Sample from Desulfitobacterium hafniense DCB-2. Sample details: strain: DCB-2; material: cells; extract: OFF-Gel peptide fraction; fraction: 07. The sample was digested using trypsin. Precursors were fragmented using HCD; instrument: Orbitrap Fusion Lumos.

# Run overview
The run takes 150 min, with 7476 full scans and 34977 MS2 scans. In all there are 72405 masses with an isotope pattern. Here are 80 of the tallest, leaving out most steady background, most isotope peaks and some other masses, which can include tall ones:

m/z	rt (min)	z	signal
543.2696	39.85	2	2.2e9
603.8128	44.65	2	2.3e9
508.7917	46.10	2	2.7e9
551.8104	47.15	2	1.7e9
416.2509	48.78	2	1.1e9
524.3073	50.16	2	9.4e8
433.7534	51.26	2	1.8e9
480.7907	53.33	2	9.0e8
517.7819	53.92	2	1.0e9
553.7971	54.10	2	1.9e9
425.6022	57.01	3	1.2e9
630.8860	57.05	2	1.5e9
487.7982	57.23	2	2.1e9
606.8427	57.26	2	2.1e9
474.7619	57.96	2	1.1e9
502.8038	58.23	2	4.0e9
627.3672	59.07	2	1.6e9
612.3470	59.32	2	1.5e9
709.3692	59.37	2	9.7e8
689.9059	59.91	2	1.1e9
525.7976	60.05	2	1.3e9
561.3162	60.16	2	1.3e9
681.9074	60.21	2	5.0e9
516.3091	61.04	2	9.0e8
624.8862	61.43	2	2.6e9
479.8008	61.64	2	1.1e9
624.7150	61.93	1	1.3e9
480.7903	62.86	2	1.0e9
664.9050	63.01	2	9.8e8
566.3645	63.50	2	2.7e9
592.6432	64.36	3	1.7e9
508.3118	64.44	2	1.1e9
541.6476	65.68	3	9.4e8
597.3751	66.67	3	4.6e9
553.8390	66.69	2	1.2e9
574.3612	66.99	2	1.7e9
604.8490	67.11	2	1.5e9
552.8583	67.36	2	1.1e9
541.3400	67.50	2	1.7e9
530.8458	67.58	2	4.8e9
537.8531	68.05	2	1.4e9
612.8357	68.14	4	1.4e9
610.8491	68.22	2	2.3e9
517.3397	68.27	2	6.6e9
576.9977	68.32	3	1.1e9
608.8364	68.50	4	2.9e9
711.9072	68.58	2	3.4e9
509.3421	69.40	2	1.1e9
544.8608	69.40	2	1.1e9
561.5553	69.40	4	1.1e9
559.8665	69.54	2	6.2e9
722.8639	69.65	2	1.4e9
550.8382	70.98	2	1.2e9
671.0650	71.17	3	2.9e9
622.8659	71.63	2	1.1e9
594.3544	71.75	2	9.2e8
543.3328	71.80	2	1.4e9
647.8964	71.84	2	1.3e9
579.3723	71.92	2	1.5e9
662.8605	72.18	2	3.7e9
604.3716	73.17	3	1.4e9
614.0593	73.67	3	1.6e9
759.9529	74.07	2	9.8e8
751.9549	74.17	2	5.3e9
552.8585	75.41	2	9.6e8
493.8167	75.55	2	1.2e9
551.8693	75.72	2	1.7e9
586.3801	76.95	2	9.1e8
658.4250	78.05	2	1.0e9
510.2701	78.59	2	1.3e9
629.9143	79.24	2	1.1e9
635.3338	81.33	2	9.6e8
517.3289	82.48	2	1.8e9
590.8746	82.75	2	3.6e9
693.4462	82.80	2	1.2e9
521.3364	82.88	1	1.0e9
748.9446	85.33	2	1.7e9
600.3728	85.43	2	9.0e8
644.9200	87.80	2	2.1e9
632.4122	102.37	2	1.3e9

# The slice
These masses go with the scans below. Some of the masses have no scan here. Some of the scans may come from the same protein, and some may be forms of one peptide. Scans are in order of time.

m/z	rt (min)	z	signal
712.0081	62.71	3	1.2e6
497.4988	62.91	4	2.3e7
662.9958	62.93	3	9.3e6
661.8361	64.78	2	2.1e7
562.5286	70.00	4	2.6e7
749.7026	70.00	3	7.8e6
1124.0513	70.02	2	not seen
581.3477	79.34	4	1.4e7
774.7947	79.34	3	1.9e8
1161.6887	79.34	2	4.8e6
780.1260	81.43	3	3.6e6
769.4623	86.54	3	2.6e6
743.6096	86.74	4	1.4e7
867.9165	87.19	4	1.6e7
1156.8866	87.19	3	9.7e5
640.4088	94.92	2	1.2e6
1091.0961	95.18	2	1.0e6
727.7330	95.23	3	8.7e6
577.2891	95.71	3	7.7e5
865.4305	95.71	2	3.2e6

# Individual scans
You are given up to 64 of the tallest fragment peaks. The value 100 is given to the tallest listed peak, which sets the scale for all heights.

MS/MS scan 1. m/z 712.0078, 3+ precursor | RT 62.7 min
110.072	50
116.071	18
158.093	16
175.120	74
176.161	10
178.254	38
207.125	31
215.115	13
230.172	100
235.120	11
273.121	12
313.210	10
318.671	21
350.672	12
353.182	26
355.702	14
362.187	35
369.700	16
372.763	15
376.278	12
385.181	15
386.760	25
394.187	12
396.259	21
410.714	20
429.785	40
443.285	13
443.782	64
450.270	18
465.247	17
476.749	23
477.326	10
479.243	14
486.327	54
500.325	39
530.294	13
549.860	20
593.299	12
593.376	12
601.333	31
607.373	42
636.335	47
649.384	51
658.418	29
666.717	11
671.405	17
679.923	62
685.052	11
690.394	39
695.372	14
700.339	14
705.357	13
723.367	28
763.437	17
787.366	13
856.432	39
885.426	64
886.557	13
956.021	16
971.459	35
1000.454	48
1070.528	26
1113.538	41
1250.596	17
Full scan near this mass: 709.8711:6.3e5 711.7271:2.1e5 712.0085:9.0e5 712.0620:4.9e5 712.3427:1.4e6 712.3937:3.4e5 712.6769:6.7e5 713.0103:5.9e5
Possible identities:
1. (+229.16)-M(+15.99)HADSPHLDGQYASFGR | 85%
2. anything else | 15%
Assigned peaks: y1 175.120 | y8 885.426 | y9 1000.454 | y10 1113.538 | y11 1250.596 | b4 700.339 | b4^2 350.672 | b5 787.366 | b5^2 394.187 | y1-NH3 158.093 | y2-NH3 215.115 | y3-NH3 362.187 | b2-CH4SO 450.270 | b4-CH4SO 636.335 | b5-CH4SO 723.367 | b5-H2O^2 385.181 | H immonium 110.072 | intact tag 230.172

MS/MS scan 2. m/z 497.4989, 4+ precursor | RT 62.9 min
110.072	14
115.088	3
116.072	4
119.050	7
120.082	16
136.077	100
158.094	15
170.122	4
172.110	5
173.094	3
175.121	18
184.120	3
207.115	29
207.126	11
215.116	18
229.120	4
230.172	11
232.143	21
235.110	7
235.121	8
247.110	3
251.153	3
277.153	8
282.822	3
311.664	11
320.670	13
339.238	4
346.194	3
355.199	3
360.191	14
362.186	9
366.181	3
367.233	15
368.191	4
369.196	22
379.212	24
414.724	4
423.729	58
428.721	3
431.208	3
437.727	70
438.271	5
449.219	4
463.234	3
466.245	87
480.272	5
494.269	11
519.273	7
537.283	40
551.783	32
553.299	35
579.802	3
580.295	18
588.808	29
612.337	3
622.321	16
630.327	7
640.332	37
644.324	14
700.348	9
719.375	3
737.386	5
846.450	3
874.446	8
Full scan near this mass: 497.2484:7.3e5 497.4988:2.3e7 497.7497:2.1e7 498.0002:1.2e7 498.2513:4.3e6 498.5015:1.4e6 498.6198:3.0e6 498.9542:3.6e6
Relative to scan 1, this peptide measures about 147.04 Da lighter. The peaks in common include scan 1's y1. Shifted by that mass, divided by the ion's charge: scan 1's b4 to 553.299 (b3 here), b4^2 to 277.153 (b3^2 here), b5 to 640.332 (b4 here), b5^2 to 320.670 (b4^2 here).
Possible identities:
1. (+229.16)-HADSPHLDGQYASFGR | 99%
Assigned peaks: y1 175.121 | y2 232.143 | y3 379.212 | y4 466.245 | y5 537.283 | y6 700.348 | b1 367.233 | b1^2 184.120 | b2 438.271 | b3 553.299 | b3^2 277.153 | b4 640.332 | b4^2 320.670 | b5 737.386 | b5^2 369.196 | b6 874.446 | b6^2 437.727 | b7^2 494.269 | b8^2 551.783 | b8^3 368.191 | b9^2 580.295 | b10^2 644.324 | y1-NH3 158.094 | y2-NH3 215.116 | y3-NH3 362.186 | y4-NH3 449.219 | y5-H2O 519.273 | b4-H2O 622.321 | b4-H2O^2 311.664 | b5-H2O 719.375 | b5-H2O^2 360.191 | b6-H2O^2 428.721 | a1 339.238 | a4 612.337 | a6 846.450 | internal YA-CO 207.115 | internal PH-CO 207.126 | internal LD 229.120 | internal YA 235.110 | internal PH 235.121 | internal HL 251.153 | internal HLD 366.181 | internal PHLD 463.234 | H immonium 110.072 | F immonium 120.082 | Y immonium 136.077 | intact tag 230.172

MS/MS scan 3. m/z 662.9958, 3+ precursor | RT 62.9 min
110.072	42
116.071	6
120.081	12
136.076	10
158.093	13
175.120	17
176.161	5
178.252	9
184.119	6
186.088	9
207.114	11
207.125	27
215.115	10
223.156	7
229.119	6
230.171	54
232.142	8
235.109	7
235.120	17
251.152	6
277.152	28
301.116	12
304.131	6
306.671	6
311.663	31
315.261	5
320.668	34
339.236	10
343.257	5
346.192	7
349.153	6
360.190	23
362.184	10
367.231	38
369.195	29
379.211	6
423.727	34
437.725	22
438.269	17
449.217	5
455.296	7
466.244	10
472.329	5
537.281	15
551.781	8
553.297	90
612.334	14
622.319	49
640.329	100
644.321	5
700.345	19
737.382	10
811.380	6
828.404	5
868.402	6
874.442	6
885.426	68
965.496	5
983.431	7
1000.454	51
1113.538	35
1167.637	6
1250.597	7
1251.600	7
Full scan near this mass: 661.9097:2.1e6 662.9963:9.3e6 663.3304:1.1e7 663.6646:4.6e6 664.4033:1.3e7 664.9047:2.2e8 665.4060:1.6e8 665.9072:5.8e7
The same neutral mass as scan 2, at another charge and at about the same time. Recurring here: scan 2's b8^2, b10^2, y1, y2, y3, y4, y5 and y6.
Possible identities:
1. (+229.16)-HADSPHLDGQYASFGR | 99%
Assigned peaks: y1 175.120 | y2 232.142 | y3 379.211 | y4 466.244 | y5 537.281 | y6 700.345 | y7 828.404 | y8 885.426 | y9 1000.454 | y10 1113.538 | y11 1250.597 | b1 367.231 | b1^2 184.119 | b2 438.269 | b3 553.297 | b3^2 277.152 | b4 640.329 | b4^2 320.668 | b5 737.382 | b5^2 369.195 | b6 874.442 | b6^2 437.725 | b8^2 551.781 | b10^2 644.321 | y1-NH3 158.093 | y2-NH3 215.115 | y3-NH3 362.184 | y4-NH3 449.217 | y7-NH3 811.380 | y8-NH3 868.402 | y9-NH3 983.431 | b4-H2O 622.319 | b4-H2O^2 311.663 | b5-H2O^2 360.190 | a1 339.236 | a4 612.334 | internal GQ 186.088 | internal YA-CO 207.114 | internal PH-CO 207.125 | internal HL-CO 223.156 | internal LD 229.119 | internal YA 235.109 | internal PH 235.120 | internal HL 251.152 | internal DGQ 301.116 | internal GQY 349.153 | H immonium 110.072 | F immonium 120.081 | Y immonium 136.076 | intact tag 230.171 | y11 iso1 1251.600

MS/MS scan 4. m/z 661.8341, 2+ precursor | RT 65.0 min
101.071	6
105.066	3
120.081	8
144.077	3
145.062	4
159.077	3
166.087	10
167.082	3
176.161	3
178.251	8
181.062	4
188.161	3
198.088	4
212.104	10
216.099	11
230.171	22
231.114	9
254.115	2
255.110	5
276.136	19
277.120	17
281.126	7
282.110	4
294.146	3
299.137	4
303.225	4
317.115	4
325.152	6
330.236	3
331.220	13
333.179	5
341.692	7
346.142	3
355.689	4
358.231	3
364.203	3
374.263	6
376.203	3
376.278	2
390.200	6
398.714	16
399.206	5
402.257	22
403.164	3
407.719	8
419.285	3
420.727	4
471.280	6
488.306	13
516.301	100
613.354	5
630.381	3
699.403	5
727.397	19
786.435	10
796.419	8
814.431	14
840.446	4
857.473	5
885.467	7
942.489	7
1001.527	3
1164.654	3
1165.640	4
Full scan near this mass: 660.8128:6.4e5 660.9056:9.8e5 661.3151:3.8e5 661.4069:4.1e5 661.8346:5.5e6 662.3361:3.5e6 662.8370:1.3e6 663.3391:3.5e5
Possible identities:
1. (+229.16)-TANPNSAGSQF | 99%
Assigned peaks: y1 166.087 | y2 294.146 | b1 331.220 | b2 402.257 | b3 516.301 | b4 613.354 | b5 727.397 | b6 814.431 | b7 885.467 | b8 942.489 | y2-H2O 276.136 | y2-NH3 277.120 | b6-H2O 796.419 | a1 303.225 | a2 374.263 | a3 488.306 | a5 699.403 | a6 786.435 | a7 857.473 | internal GS 145.062 | internal SA 159.077 | internal SQ-H2O 198.088 | internal NP 212.104 | internal SQ 216.099 | internal PNS-H2O 281.126 | internal PNS 299.137 | Q immonium 101.071 | F immonium 120.081 | intact tag 230.171

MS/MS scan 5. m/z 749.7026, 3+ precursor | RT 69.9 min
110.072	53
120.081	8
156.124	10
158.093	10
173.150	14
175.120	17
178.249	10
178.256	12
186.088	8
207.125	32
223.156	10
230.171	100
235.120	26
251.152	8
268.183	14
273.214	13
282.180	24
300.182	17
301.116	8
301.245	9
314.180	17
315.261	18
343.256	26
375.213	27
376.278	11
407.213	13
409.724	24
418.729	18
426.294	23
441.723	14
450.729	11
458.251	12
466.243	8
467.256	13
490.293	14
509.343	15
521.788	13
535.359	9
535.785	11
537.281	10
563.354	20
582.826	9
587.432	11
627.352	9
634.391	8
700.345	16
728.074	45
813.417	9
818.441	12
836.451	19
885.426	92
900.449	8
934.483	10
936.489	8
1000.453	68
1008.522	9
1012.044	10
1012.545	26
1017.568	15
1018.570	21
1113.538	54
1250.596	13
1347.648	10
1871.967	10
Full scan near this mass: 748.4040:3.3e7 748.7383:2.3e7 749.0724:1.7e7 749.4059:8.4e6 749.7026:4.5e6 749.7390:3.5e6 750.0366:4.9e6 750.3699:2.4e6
Compared with scan 1, this peptide measures about 113.08 Da heavier. Recurring here: that scan's y1, y8, y9, y10 and y11. Moved by the same mass, divided by the ion's charge: that scan's b4 to 813.417 (b5 here), b4^2 to 407.213 (b5^2 here), b5 to 900.449 (b6 here), b5^2 to 450.729 (b6^2 here).
Possible identities:
1. (+229.16)-LM(+15.99)HADSPHLDGQYASFGR | 99%
Assigned peaks: y1 175.120 | y4 466.243 | y5 537.281 | y6 700.345 | y8 885.426 | y9 1000.453 | y10 1113.538 | y11 1250.596 | y12 1347.648 | b1 343.256 | b2 490.293 | b3 627.352 | b3^2 314.180 | b5 813.417 | b5^2 407.213 | b6 900.449 | b6^2 450.729 | y1-NH3 158.093 | b2-CH4SO 426.294 | b3-CH4SO 563.354 | b4-CH4SO 634.391 | b6-CH4SO 836.451 | b6-H2O^2 441.723 | a1 315.261 | internal GQ 186.088 | internal PH-CO 207.125 | internal HL-CO 223.156 | internal PH 235.120 | internal HL 251.152 | internal DGQ 301.116 | H immonium 110.072 | F immonium 120.081 | intact tag 230.171

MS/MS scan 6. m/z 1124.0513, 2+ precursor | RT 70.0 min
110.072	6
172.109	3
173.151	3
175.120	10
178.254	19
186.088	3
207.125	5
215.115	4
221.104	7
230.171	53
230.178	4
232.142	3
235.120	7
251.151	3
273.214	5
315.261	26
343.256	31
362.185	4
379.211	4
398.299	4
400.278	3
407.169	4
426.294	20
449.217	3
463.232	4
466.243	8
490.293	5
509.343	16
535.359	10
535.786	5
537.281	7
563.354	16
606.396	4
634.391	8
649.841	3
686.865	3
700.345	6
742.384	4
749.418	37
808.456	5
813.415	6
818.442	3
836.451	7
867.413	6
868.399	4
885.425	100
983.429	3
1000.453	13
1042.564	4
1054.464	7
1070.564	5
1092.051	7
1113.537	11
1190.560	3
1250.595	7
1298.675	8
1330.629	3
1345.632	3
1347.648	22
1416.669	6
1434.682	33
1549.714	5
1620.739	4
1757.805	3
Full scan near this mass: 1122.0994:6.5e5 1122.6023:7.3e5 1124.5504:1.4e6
The same neutral mass as scan 5, at another charge and at about the same time. Recurring here: scan 5's y4, y5, y6, y8, y9, y10, y11 and y12.
Possible identities:
1. (+229.16)-LM(+15.99)HADSPHLDGQYASFGR | 99%
Assigned peaks: y1 175.120 | y2 232.142 | y3 379.211 | y4 466.243 | y5 537.281 | y6 700.345 | y8 885.425 | y9 1000.453 | y10 1113.537 | y11 1250.595 | y12 1347.648 | y13 1434.682 | y14 1549.714 | y15 1620.739 | y16 1757.805 | b1 343.256 | b2 490.293 | b5 813.415 | y2-NH3 215.115 | y3-NH3 362.185 | y4-NH3 449.217 | y8-H2O 867.413 | y8-NH3 868.399 | y9-NH3 983.429 | y12-NH3 1330.629 | y13-H2O 1416.669 | b2-CH4SO 426.294 | b3-CH4SO 563.354 | b4-CH4SO 634.391 | b5-CH4SO 749.418 | b6-CH4SO 836.451 | b8-CH4SO 1070.564 | b10-CH4SO 1298.675 | a1 315.261 | parent-CH4SO^2 1092.051 | internal GQ 186.088 | internal PH-CO 207.125 | internal PH 235.120 | internal HL 251.151 | internal PHLD 463.232 | H immonium 110.072 | intact tag 230.171

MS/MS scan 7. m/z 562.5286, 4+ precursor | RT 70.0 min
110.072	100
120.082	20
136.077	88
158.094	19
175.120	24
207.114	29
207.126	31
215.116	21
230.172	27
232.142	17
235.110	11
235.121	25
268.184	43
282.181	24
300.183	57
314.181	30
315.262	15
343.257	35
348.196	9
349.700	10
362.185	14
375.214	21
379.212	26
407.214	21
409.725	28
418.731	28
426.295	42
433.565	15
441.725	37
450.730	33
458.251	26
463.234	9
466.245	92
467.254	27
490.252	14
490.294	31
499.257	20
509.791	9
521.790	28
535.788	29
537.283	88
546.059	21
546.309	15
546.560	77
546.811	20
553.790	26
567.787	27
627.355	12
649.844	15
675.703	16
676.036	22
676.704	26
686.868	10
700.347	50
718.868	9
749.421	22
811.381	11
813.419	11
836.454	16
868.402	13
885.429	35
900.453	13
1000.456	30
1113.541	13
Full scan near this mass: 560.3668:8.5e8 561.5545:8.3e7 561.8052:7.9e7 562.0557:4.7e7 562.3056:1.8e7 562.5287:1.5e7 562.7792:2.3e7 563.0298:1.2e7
Same neutral mass as scan 5, in a different charge state and at about the same time. Shared peaks include scan 5's b6^2, y1, y4, y5, y6, y8, y9 and y10.
Possible identities:
1. (+229.16)-LM(+15.99)HADSPHLDGQYASFGR | 99%
Assigned peaks: y1 175.120 | y2 232.142 | y3 379.212 | y4 466.245 | y5 537.283 | y6 700.347 | y8 885.429 | y9 1000.456 | y10 1113.541 | b1 343.257 | b2 490.294 | b3 627.355 | b3^2 314.181 | b4^2 349.700 | b5 813.419 | b5^2 407.214 | b6 900.453 | b6^2 450.730 | b7^2 499.257 | b8^2 567.787 | y1-NH3 158.094 | y2-NH3 215.116 | y3-NH3 362.185 | y7-NH3 811.381 | y8-NH3 868.402 | b2-CH4SO 426.295 | b5-CH4SO 749.421 | b6-CH4SO 836.454 | b6-H2O^2 441.725 | b7-H2O^2 490.252 | a1 315.262 | internal YA-CO 207.114 | internal PH-CO 207.126 | internal YA 235.110 | internal PH 235.121 | internal PHLD 463.234 | H immonium 110.072 | F immonium 120.082 | Y immonium 136.077 | intact tag 230.172

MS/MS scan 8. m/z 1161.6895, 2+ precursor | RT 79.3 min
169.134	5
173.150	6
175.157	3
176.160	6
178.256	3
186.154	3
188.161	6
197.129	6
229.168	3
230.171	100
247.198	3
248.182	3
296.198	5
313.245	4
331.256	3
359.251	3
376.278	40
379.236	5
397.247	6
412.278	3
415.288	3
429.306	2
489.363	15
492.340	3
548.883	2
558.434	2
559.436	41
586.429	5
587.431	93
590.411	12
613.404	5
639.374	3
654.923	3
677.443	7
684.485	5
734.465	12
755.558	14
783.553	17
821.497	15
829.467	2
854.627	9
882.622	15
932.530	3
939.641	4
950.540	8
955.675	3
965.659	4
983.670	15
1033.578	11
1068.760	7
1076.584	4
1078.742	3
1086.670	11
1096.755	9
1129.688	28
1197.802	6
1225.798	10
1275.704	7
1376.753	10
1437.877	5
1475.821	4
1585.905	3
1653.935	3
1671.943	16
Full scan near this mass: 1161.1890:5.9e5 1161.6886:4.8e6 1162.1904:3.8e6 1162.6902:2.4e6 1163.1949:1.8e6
Possible identities:
1. (+229.16)-K(+229.16)PVVTIEM(+15.99)ESGSTIK(+229.16) | 99%
Assigned peaks: y1 376.278 | y2 489.363 | y3 590.411 | y4 677.443 | y5 734.465 | y6 821.497 | y7 950.540 | b1 587.431 | b2 684.485 | b3 783.553 | b4 882.622 | b5 983.670 | b6 1096.755 | b7 1225.798 | b7^2 613.404 | y1-NH3 359.251 | y7-H2O 932.530 | y8-CH4SO 1033.578 | y10-CH4SO 1275.704 | y11-CH4SO 1376.753 | y12-CH4SO 1475.821 | y14-CH4SO 1671.943 | b5-H2O 965.659 | b6-H2O 1078.742 | b9-CH4SO 1437.877 | a1 559.436 | a3 755.558 | a4 854.627 | a5 955.675 | a6 1068.760 | a7 1197.802 | parent-CH4SO^2 1129.688 | internal PV-CO 169.134 | internal PV 197.129 | internal PVV 296.198 | internal PVVT 397.247 | internal PVVTIE 639.374 | intact tag 230.171

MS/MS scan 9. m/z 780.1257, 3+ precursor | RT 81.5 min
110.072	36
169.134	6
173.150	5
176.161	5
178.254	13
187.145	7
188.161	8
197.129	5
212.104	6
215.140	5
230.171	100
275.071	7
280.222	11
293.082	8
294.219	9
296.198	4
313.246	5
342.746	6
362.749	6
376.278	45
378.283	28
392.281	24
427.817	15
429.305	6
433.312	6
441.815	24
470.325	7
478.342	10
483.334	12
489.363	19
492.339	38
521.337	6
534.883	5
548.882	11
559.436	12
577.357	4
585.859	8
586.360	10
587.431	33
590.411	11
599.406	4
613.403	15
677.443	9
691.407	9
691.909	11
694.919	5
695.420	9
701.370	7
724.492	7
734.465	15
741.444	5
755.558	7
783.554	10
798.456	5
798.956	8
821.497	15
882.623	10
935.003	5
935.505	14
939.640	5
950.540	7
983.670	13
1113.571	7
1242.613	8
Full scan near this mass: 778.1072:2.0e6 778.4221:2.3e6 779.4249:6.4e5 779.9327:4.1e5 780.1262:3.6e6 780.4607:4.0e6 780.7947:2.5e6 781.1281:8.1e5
Against scan 8, this peptide measures about 15.99 Da heavier. Shared peaks include that scan's b7^2, y1, y2, y3, y4, y5, y6 and y7.
Possible identities:
1. (+229.16)-K(+229.16)PVVTIEM(+31.99)ESGSTIK(+229.16) | 90%
Assigned peaks: y1 376.278 | y2 489.363 | y3 590.411 | y4 677.443 | y5 734.465 | y6 821.497 | y7 950.540 | y8 1113.571 | y9 1242.613 | b1 587.431 | b1^2 294.219 | b2^2 342.746 | b3 783.554 | b3^2 392.281 | b4 882.623 | b4^2 441.815 | b5 983.670 | b5^2 492.339 | b6^2 548.882 | b7^2 613.403 | b8^2 694.919 | b5-H2O^2 483.334 | a1 559.436 | a3 755.558 | internal PV-CO 169.134 | internal TI-CO 187.145 | internal PV 197.129 | internal TI 215.140 | internal EM(+31.99)-H2O 275.071 | internal EM(+31.99) 293.082 | internal PVV 296.198 | intact tag 230.171 | b8^2 iso1 695.420

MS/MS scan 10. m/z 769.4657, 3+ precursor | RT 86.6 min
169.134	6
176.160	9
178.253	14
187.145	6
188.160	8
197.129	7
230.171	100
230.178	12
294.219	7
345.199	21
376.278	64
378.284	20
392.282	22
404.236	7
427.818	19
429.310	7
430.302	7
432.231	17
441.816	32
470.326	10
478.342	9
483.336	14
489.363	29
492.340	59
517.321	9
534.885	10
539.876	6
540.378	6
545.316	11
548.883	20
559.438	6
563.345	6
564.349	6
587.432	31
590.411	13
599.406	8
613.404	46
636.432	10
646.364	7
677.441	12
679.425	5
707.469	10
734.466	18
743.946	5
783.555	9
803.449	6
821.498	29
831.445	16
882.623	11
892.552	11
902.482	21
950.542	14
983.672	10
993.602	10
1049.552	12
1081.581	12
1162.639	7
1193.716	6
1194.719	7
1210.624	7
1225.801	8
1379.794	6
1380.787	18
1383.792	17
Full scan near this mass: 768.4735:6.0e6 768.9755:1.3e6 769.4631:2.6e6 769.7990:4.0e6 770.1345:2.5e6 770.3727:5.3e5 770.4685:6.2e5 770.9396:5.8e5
Relative to scan 8, this peptide measures about 15.99 Da lighter. The peaks in common include that scan's b7^2, y1, y2, y3, y4, y5, y6 and y7.
Possible identities:
1. (+229.16)-K(+229.16)PVVTIEMESGSTIK(+229.16) | 99%
Assigned peaks: y1 376.278 | y2 489.363 | y3 590.411 | y4 677.441 | y5 734.466 | y6 821.498 | y7 950.542 | y8 1081.581 | y9 1210.624 | b1 587.432 | b1^2 294.219 | b3 783.555 | b3^2 392.282 | b4 882.623 | b4^2 441.816 | b5 983.672 | b5^2 492.340 | b6^2 548.883 | b7 1225.801 | b7^2 613.404 | b5-H2O^2 483.336 | b6-H2O^2 539.876 | a1 559.438 | internal PV-CO 169.134 | internal PV 197.129 | intact tag 230.171 | b6-H2O^2 iso1 540.378

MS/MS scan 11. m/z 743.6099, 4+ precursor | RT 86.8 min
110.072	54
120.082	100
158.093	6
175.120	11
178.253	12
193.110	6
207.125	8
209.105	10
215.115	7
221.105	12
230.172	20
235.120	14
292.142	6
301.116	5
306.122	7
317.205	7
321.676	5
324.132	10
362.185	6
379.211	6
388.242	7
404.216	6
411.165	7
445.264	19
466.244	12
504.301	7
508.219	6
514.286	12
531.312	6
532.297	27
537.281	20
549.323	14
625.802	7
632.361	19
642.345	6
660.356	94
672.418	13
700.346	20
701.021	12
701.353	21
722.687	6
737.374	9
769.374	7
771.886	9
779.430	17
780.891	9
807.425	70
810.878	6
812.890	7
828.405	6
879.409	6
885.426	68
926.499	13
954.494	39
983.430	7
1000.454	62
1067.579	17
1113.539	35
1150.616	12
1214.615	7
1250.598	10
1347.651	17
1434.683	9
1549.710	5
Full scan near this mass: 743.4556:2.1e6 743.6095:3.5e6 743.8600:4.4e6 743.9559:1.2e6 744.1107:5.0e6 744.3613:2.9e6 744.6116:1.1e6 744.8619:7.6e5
Against scan 6, the neutral mass is about 724.32 Da heavier. Recurring here: scan 6's y6, y8, y9, y10, y11, y12, y13 and y14. Moved by the same mass: that scan's b1 to 1067.579 (b8 here), b2 to 1214.615 (b9 here).
Possible identities:
1. (+229.16)-SAGSQFFLM(+15.99)HADSPHLDGQYASFGR | 99%
Assigned peaks: y1 175.120 | y3 379.211 | y4 466.244 | y5 537.281 | y6 700.346 | y7 828.405 | y8 885.426 | y9 1000.454 | y10 1113.539 | y11 1250.598 | y11^2 625.802 | y12 1347.651 | y13 1434.683 | y14 1549.710 | y15^2 810.878 | y16^2 879.409 | b1 317.205 | b2 388.242 | b3 445.264 | b4 532.297 | b5 660.356 | b6 807.425 | b7 954.494 | b8 1067.579 | b9 1214.615 | b12^2 769.374 | b13^2 812.890 | y1-NH3 158.093 | y2-NH3 215.115 | y3-NH3 362.185 | y9-NH3 983.430 | b4-H2O 514.286 | b5-H2O 642.345 | b9-CH4SO 1150.616 | a4 504.301 | a5 632.361 | a6 779.430 | a7 926.499 | internal PH-CO 207.125 | internal HA 209.105 | internal PH 235.120 | internal DGQ 301.116 | internal HAD 324.132 | internal HADS 411.165 | H immonium 110.072 | F immonium 120.082 | intact tag 230.172

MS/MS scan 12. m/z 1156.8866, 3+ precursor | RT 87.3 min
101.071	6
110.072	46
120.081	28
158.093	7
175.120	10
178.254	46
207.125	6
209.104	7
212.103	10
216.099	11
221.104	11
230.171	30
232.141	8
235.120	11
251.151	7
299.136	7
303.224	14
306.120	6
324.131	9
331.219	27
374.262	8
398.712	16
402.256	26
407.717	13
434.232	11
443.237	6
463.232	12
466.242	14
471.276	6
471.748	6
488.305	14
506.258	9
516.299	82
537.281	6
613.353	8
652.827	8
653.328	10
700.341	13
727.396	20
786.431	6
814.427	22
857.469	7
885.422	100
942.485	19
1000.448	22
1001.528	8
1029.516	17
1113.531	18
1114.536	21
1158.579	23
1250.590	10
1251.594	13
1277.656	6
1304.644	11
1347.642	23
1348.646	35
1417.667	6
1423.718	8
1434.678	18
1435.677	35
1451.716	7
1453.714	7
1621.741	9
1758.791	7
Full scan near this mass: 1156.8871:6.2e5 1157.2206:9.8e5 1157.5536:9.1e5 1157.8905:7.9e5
Compared with scan 11, the neutral mass is about 497.23 Da heavier. Recurring here: scan 11's y5, y6, y8, y9, y10, y11, y12 and y13. Shifted by that mass: scan 11's b1 to 814.427 (b6 here), b3 to 942.485 (b8 here), b4 to 1029.516 (b9 here), b6 to 1304.644 (b11 here), b7 to 1451.716 (b12 here).
Possible identities:
1. (+229.16)-TANPNSAGSQFFLM(+15.99)HADSPHLDGQYASFGR | 99%
Assigned peaks: y1 175.120 | y2 232.141 | y4 466.242 | y5 537.281 | y6 700.341 | y8 885.422 | y9 1000.448 | y10 1113.531 | y11 1250.590 | y12 1347.642 | y13 1434.678 | b1 331.219 | b2 402.256 | b3 516.299 | b4 613.353 | b5 727.396 | b6 814.427 | b8 942.485 | b9 1029.516 | b11 1304.644 | b12 1451.716 | y1-NH3 158.093 | a1 303.224 | a2 374.262 | a3 488.305 | a6 786.431 | a9 1001.528 | a12 1423.718 | internal PH-CO 207.125 | internal HA 209.104 | internal NP 212.103 | internal SQ 216.099 | internal PH 235.120 | internal HL 251.151 | internal PNS 299.136 | internal HAD 324.131 | internal PHLD 463.232 | Q immonium 101.071 | H immonium 110.072 | F immonium 120.081 | intact tag 230.171 | y10 iso1 1114.536 | y11 iso1 1251.594 | y12 iso1 1348.646

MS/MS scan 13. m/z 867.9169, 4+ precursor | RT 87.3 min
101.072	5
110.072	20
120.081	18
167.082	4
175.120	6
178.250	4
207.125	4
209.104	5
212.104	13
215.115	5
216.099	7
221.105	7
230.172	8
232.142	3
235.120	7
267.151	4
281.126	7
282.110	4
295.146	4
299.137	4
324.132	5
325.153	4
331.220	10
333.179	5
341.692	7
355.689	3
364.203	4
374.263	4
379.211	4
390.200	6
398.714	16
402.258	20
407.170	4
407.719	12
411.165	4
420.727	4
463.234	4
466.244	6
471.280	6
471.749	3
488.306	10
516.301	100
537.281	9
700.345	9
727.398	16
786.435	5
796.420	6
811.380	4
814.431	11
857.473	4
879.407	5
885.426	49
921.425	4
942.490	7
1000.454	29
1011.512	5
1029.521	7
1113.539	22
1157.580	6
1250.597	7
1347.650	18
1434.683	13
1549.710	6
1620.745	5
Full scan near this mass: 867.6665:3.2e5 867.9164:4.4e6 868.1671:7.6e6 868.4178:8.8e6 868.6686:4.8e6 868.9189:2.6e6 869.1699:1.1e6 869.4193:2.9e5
The same neutral mass as scan 12, in a different charge state and at about the same time. Shared peaks include scan 12's y5, y6, y8, y9, y10, y11, y12 and y13.
Possible identities:
1. (+229.16)-TANPNSAGSQFFLM(+15.99)HADSPHLDGQYASFGR | 99%
Assigned peaks: y1 175.120 | y2 232.142 | y3 379.211 | y4 466.244 | y5 537.281 | y6 700.345 | y8 885.426 | y9 1000.454 | y10 1113.539 | y11 1250.597 | y12 1347.650 | y13 1434.683 | y14 1549.710 | y15 1620.745 | y16^2 879.407 | b1 331.220 | b2 402.258 | b3 516.301 | b5 727.398 | b6 814.431 | b8 942.490 | b9 1029.521 | b10 1157.580 | y2-NH3 215.115 | y7-NH3 811.380 | b6-H2O 796.420 | b9-H2O 1011.512 | a2 374.263 | a3 488.306 | a6 786.435 | internal PH-CO 207.125 | internal HA 209.104 | internal NP 212.104 | internal SQ 216.099 | internal PH 235.120 | internal FF-CO 267.151 | internal PNS-H2O 281.126 | internal FF 295.146 | internal PNS 299.137 | internal HAD 324.132 | internal HADS 411.165 | internal PHLD 463.234 | Q immonium 101.072 | H immonium 110.072 | F immonium 120.081 | intact tag 230.172

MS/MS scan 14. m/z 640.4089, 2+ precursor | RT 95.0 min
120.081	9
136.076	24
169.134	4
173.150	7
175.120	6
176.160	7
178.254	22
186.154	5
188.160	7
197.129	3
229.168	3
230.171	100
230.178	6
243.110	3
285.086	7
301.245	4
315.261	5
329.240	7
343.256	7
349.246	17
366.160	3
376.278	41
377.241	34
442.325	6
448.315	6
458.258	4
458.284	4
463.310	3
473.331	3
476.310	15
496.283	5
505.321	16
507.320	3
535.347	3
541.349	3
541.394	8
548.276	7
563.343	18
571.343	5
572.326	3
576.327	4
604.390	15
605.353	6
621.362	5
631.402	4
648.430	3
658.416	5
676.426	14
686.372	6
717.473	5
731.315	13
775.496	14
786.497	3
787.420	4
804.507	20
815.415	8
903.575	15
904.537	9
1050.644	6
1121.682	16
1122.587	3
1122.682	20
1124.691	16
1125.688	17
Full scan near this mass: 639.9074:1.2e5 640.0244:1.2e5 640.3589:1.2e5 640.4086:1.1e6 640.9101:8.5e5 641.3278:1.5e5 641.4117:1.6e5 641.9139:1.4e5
Possible identities:
1. (+229.16)-FVSLVEK(+229.16) | 99%
Assigned peaks: y1 376.278 | y2 505.321 | y3 604.390 | y4 717.473 | y5 804.507 | y6 903.575 | b1 377.241 | b2 476.310 | b3 563.343 | b4 676.426 | b5 775.496 | b6 904.537 | y5-H2O 786.497 | b4-H2O 658.416 | a1 349.246 | a2 448.315 | a3 535.347 | a4 648.430 | parent-H2O^2 631.402 | F immonium 120.081 | intact tag 230.171

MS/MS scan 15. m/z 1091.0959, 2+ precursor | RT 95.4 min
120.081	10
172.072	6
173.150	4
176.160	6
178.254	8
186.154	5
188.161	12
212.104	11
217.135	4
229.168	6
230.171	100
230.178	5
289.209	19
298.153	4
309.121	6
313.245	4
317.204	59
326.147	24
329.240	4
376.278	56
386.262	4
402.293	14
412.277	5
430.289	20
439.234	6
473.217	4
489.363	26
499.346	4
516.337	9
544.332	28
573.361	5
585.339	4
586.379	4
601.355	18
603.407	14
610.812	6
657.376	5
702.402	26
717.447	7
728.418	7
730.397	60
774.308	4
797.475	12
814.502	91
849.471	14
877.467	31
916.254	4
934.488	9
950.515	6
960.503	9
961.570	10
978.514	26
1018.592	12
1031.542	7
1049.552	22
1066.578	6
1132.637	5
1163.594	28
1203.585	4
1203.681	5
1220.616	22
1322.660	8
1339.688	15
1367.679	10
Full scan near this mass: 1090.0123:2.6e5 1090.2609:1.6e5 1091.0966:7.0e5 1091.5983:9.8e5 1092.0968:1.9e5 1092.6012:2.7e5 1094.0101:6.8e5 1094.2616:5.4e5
Possible identities:
1. (+229.16)-SINGEFTANGFPNNLK(+229.16) | 99%
Assigned peaks: y1 376.278 | y2 489.363 | y3 603.407 | y4 717.447 | y5 814.502 | y6 961.570 | y7 1018.592 | y8 1132.637 | y9 1203.681 | b1 317.204 | b2 430.289 | b3 544.332 | b4 601.355 | b5 730.397 | b6 877.467 | b7 978.514 | b8 1049.552 | b9 1163.594 | b10 1220.616 | b11 1367.679 | y3-NH3 586.379 | y5-NH3 797.475 | b2-H2O 412.277 | b7-H2O 960.503 | b8-H2O 1031.542 | b10-NH3 1203.585 | a1 289.209 | a2 402.293 | a3 516.337 | a4 573.361 | a5 702.402 | a6 849.471 | a7 950.515 | a11 1339.688 | internal NG 172.072 | internal PN 212.104 | internal PNN 326.147 | internal PNNL 439.234 | internal FPNN 473.217 | F immonium 120.081 | intact tag 230.171

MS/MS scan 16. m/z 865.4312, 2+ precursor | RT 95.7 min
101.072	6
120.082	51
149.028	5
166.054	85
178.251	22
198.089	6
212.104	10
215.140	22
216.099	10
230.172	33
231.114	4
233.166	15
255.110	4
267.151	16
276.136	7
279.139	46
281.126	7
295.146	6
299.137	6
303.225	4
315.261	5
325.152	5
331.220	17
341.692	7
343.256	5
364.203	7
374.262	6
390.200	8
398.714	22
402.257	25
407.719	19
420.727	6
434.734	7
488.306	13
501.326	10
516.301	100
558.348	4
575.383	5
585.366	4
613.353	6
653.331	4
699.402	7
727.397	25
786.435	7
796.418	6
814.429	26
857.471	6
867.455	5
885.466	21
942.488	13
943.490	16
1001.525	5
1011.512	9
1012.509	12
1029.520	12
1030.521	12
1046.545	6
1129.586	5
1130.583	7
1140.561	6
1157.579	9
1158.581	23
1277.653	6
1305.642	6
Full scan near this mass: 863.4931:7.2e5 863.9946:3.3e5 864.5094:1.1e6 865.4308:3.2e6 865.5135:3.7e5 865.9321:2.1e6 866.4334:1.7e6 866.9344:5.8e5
Against scan 12, this peptide measures about 1738.79 Da lighter. Shared peaks include scan 12's b1, b2, b3, b4, b5, b6, b8 and b9.
Possible identities:
1. (+229.16)-TANPNSAGSQFFLM(+15.99) | 99%
Assigned peaks: y1 166.054 | y2 279.139 | b1 331.220 | b2 402.257 | b3 516.301 | b4 613.353 | b5 727.397 | b6 814.429 | b7 885.466 | b8 942.488 | b9 1029.520 | b10 1157.579 | y2-CH4SO 215.140 | b6-H2O 796.418 | b7-H2O 867.455 | b9-H2O 1011.512 | b10-NH3 1140.561 | a1 303.225 | a2 374.262 | a3 488.306 | a5 699.402 | a6 786.435 | a7 857.471 | a9 1001.525 | a10 1129.586 | internal SQ-H2O 198.089 | internal NP 212.104 | internal SQ 216.099 | internal FF-CO 267.151 | internal QF 276.136 | internal PNS-H2O 281.126 | internal FF 295.146 | internal PNS 299.137 | Q immonium 101.072 | F immonium 120.082 | intact tag 230.172 | b9 iso1 1030.521 | a10 iso1 1130.583

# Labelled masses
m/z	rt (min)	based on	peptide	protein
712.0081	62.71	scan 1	(+229.16)-M(+15.99)HADSPHLDGQYASFGR	Peptidyl-prolyl cis-trans isomerase (B8FYU7)
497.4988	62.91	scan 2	(+229.16)-HADSPHLDGQYASFGR	Peptidyl-prolyl cis-trans isomerase (B8FYU7)
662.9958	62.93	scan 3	(+229.16)-HADSPHLDGQYASFGR	Peptidyl-prolyl cis-trans isomerase (B8FYU7)
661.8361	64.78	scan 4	(+229.16)-TANPNSAGSQF	Peptidyl-prolyl cis-trans isomerase (B8FYU7)
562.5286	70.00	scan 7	(+229.16)-LM(+15.99)HADSPHLDGQYASFGR	Peptidyl-prolyl cis-trans isomerase (B8FYU7)
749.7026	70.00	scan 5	(+229.16)-LM(+15.99)HADSPHLDGQYASFGR	Peptidyl-prolyl cis-trans isomerase (B8FYU7)
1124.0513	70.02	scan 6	(+229.16)-LM(+15.99)HADSPHLDGQYASFGR	Peptidyl-prolyl cis-trans isomerase (B8FYU7)
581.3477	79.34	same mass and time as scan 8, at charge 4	(+229.16)-K(+229.16)PVVTIEM(+15.99)ESGSTIK(+229.16)	Peptidyl-prolyl cis-trans isomerase (B8FYU7)
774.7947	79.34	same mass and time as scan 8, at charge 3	(+229.16)-K(+229.16)PVVTIEM(+15.99)ESGSTIK(+229.16)	Peptidyl-prolyl cis-trans isomerase (B8FYU7)
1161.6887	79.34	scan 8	(+229.16)-K(+229.16)PVVTIEM(+15.99)ESGSTIK(+229.16)	Peptidyl-prolyl cis-trans isomerase (B8FYU7)
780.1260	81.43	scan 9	(+229.16)-K(+229.16)PVVTIEM(+31.99)ESGSTIK(+229.16)	Peptidyl-prolyl cis-trans isomerase (B8FYU7)
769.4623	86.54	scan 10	(+229.16)-K(+229.16)PVVTIEMESGSTIK(+229.16)	Peptidyl-prolyl cis-trans isomerase (B8FYU7)
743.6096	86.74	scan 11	(+229.16)-SAGSQFFLM(+15.99)HADSPHLDGQYASFGR	Peptidyl-prolyl cis-trans isomerase (B8FYU7)
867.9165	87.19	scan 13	(+229.16)-TANPNSAGSQFFLM(+15.99)HADSPHLDGQYASFGR	Peptidyl-prolyl cis-trans isomerase (B8FYU7)
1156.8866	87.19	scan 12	(+229.16)-TANPNSAGSQFFLM(+15.99)HADSPHLDGQYASFGR	Peptidyl-prolyl cis-trans isomerase (B8FYU7)
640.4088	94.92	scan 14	(+229.16)-FVSLVEK(+229.16)	Peptidyl-prolyl cis-trans isomerase (B8FYU7)
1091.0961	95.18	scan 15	(+229.16)-SINGEFTANGFPNNLK(+229.16)	Peptidyl-prolyl cis-trans isomerase (B8FYU7)
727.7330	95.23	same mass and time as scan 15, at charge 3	(+229.16)-SINGEFTANGFPNNLK(+229.16)	Peptidyl-prolyl cis-trans isomerase (B8FYU7)
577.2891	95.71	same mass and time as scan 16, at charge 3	(+229.16)-TANPNSAGSQFFLM(+15.99)	Peptidyl-prolyl cis-trans isomerase (B8FYU7)
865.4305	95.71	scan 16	(+229.16)-TANPNSAGSQFFLM(+15.99)	Peptidyl-prolyl cis-trans isomerase (B8FYU7)

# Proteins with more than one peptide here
- Scans 1, 2, 3, 4, 5, 6, 7, 8, 9, 10, 11, 12, 13, 14, 15 and 16: 10 peptides of Peptidyl-prolyl cis-trans isomerase (Dhaf_2997, B8FYU7). These scans cover residues 10-24, 39-45, 78-93 and 104-133 of its 169 residues.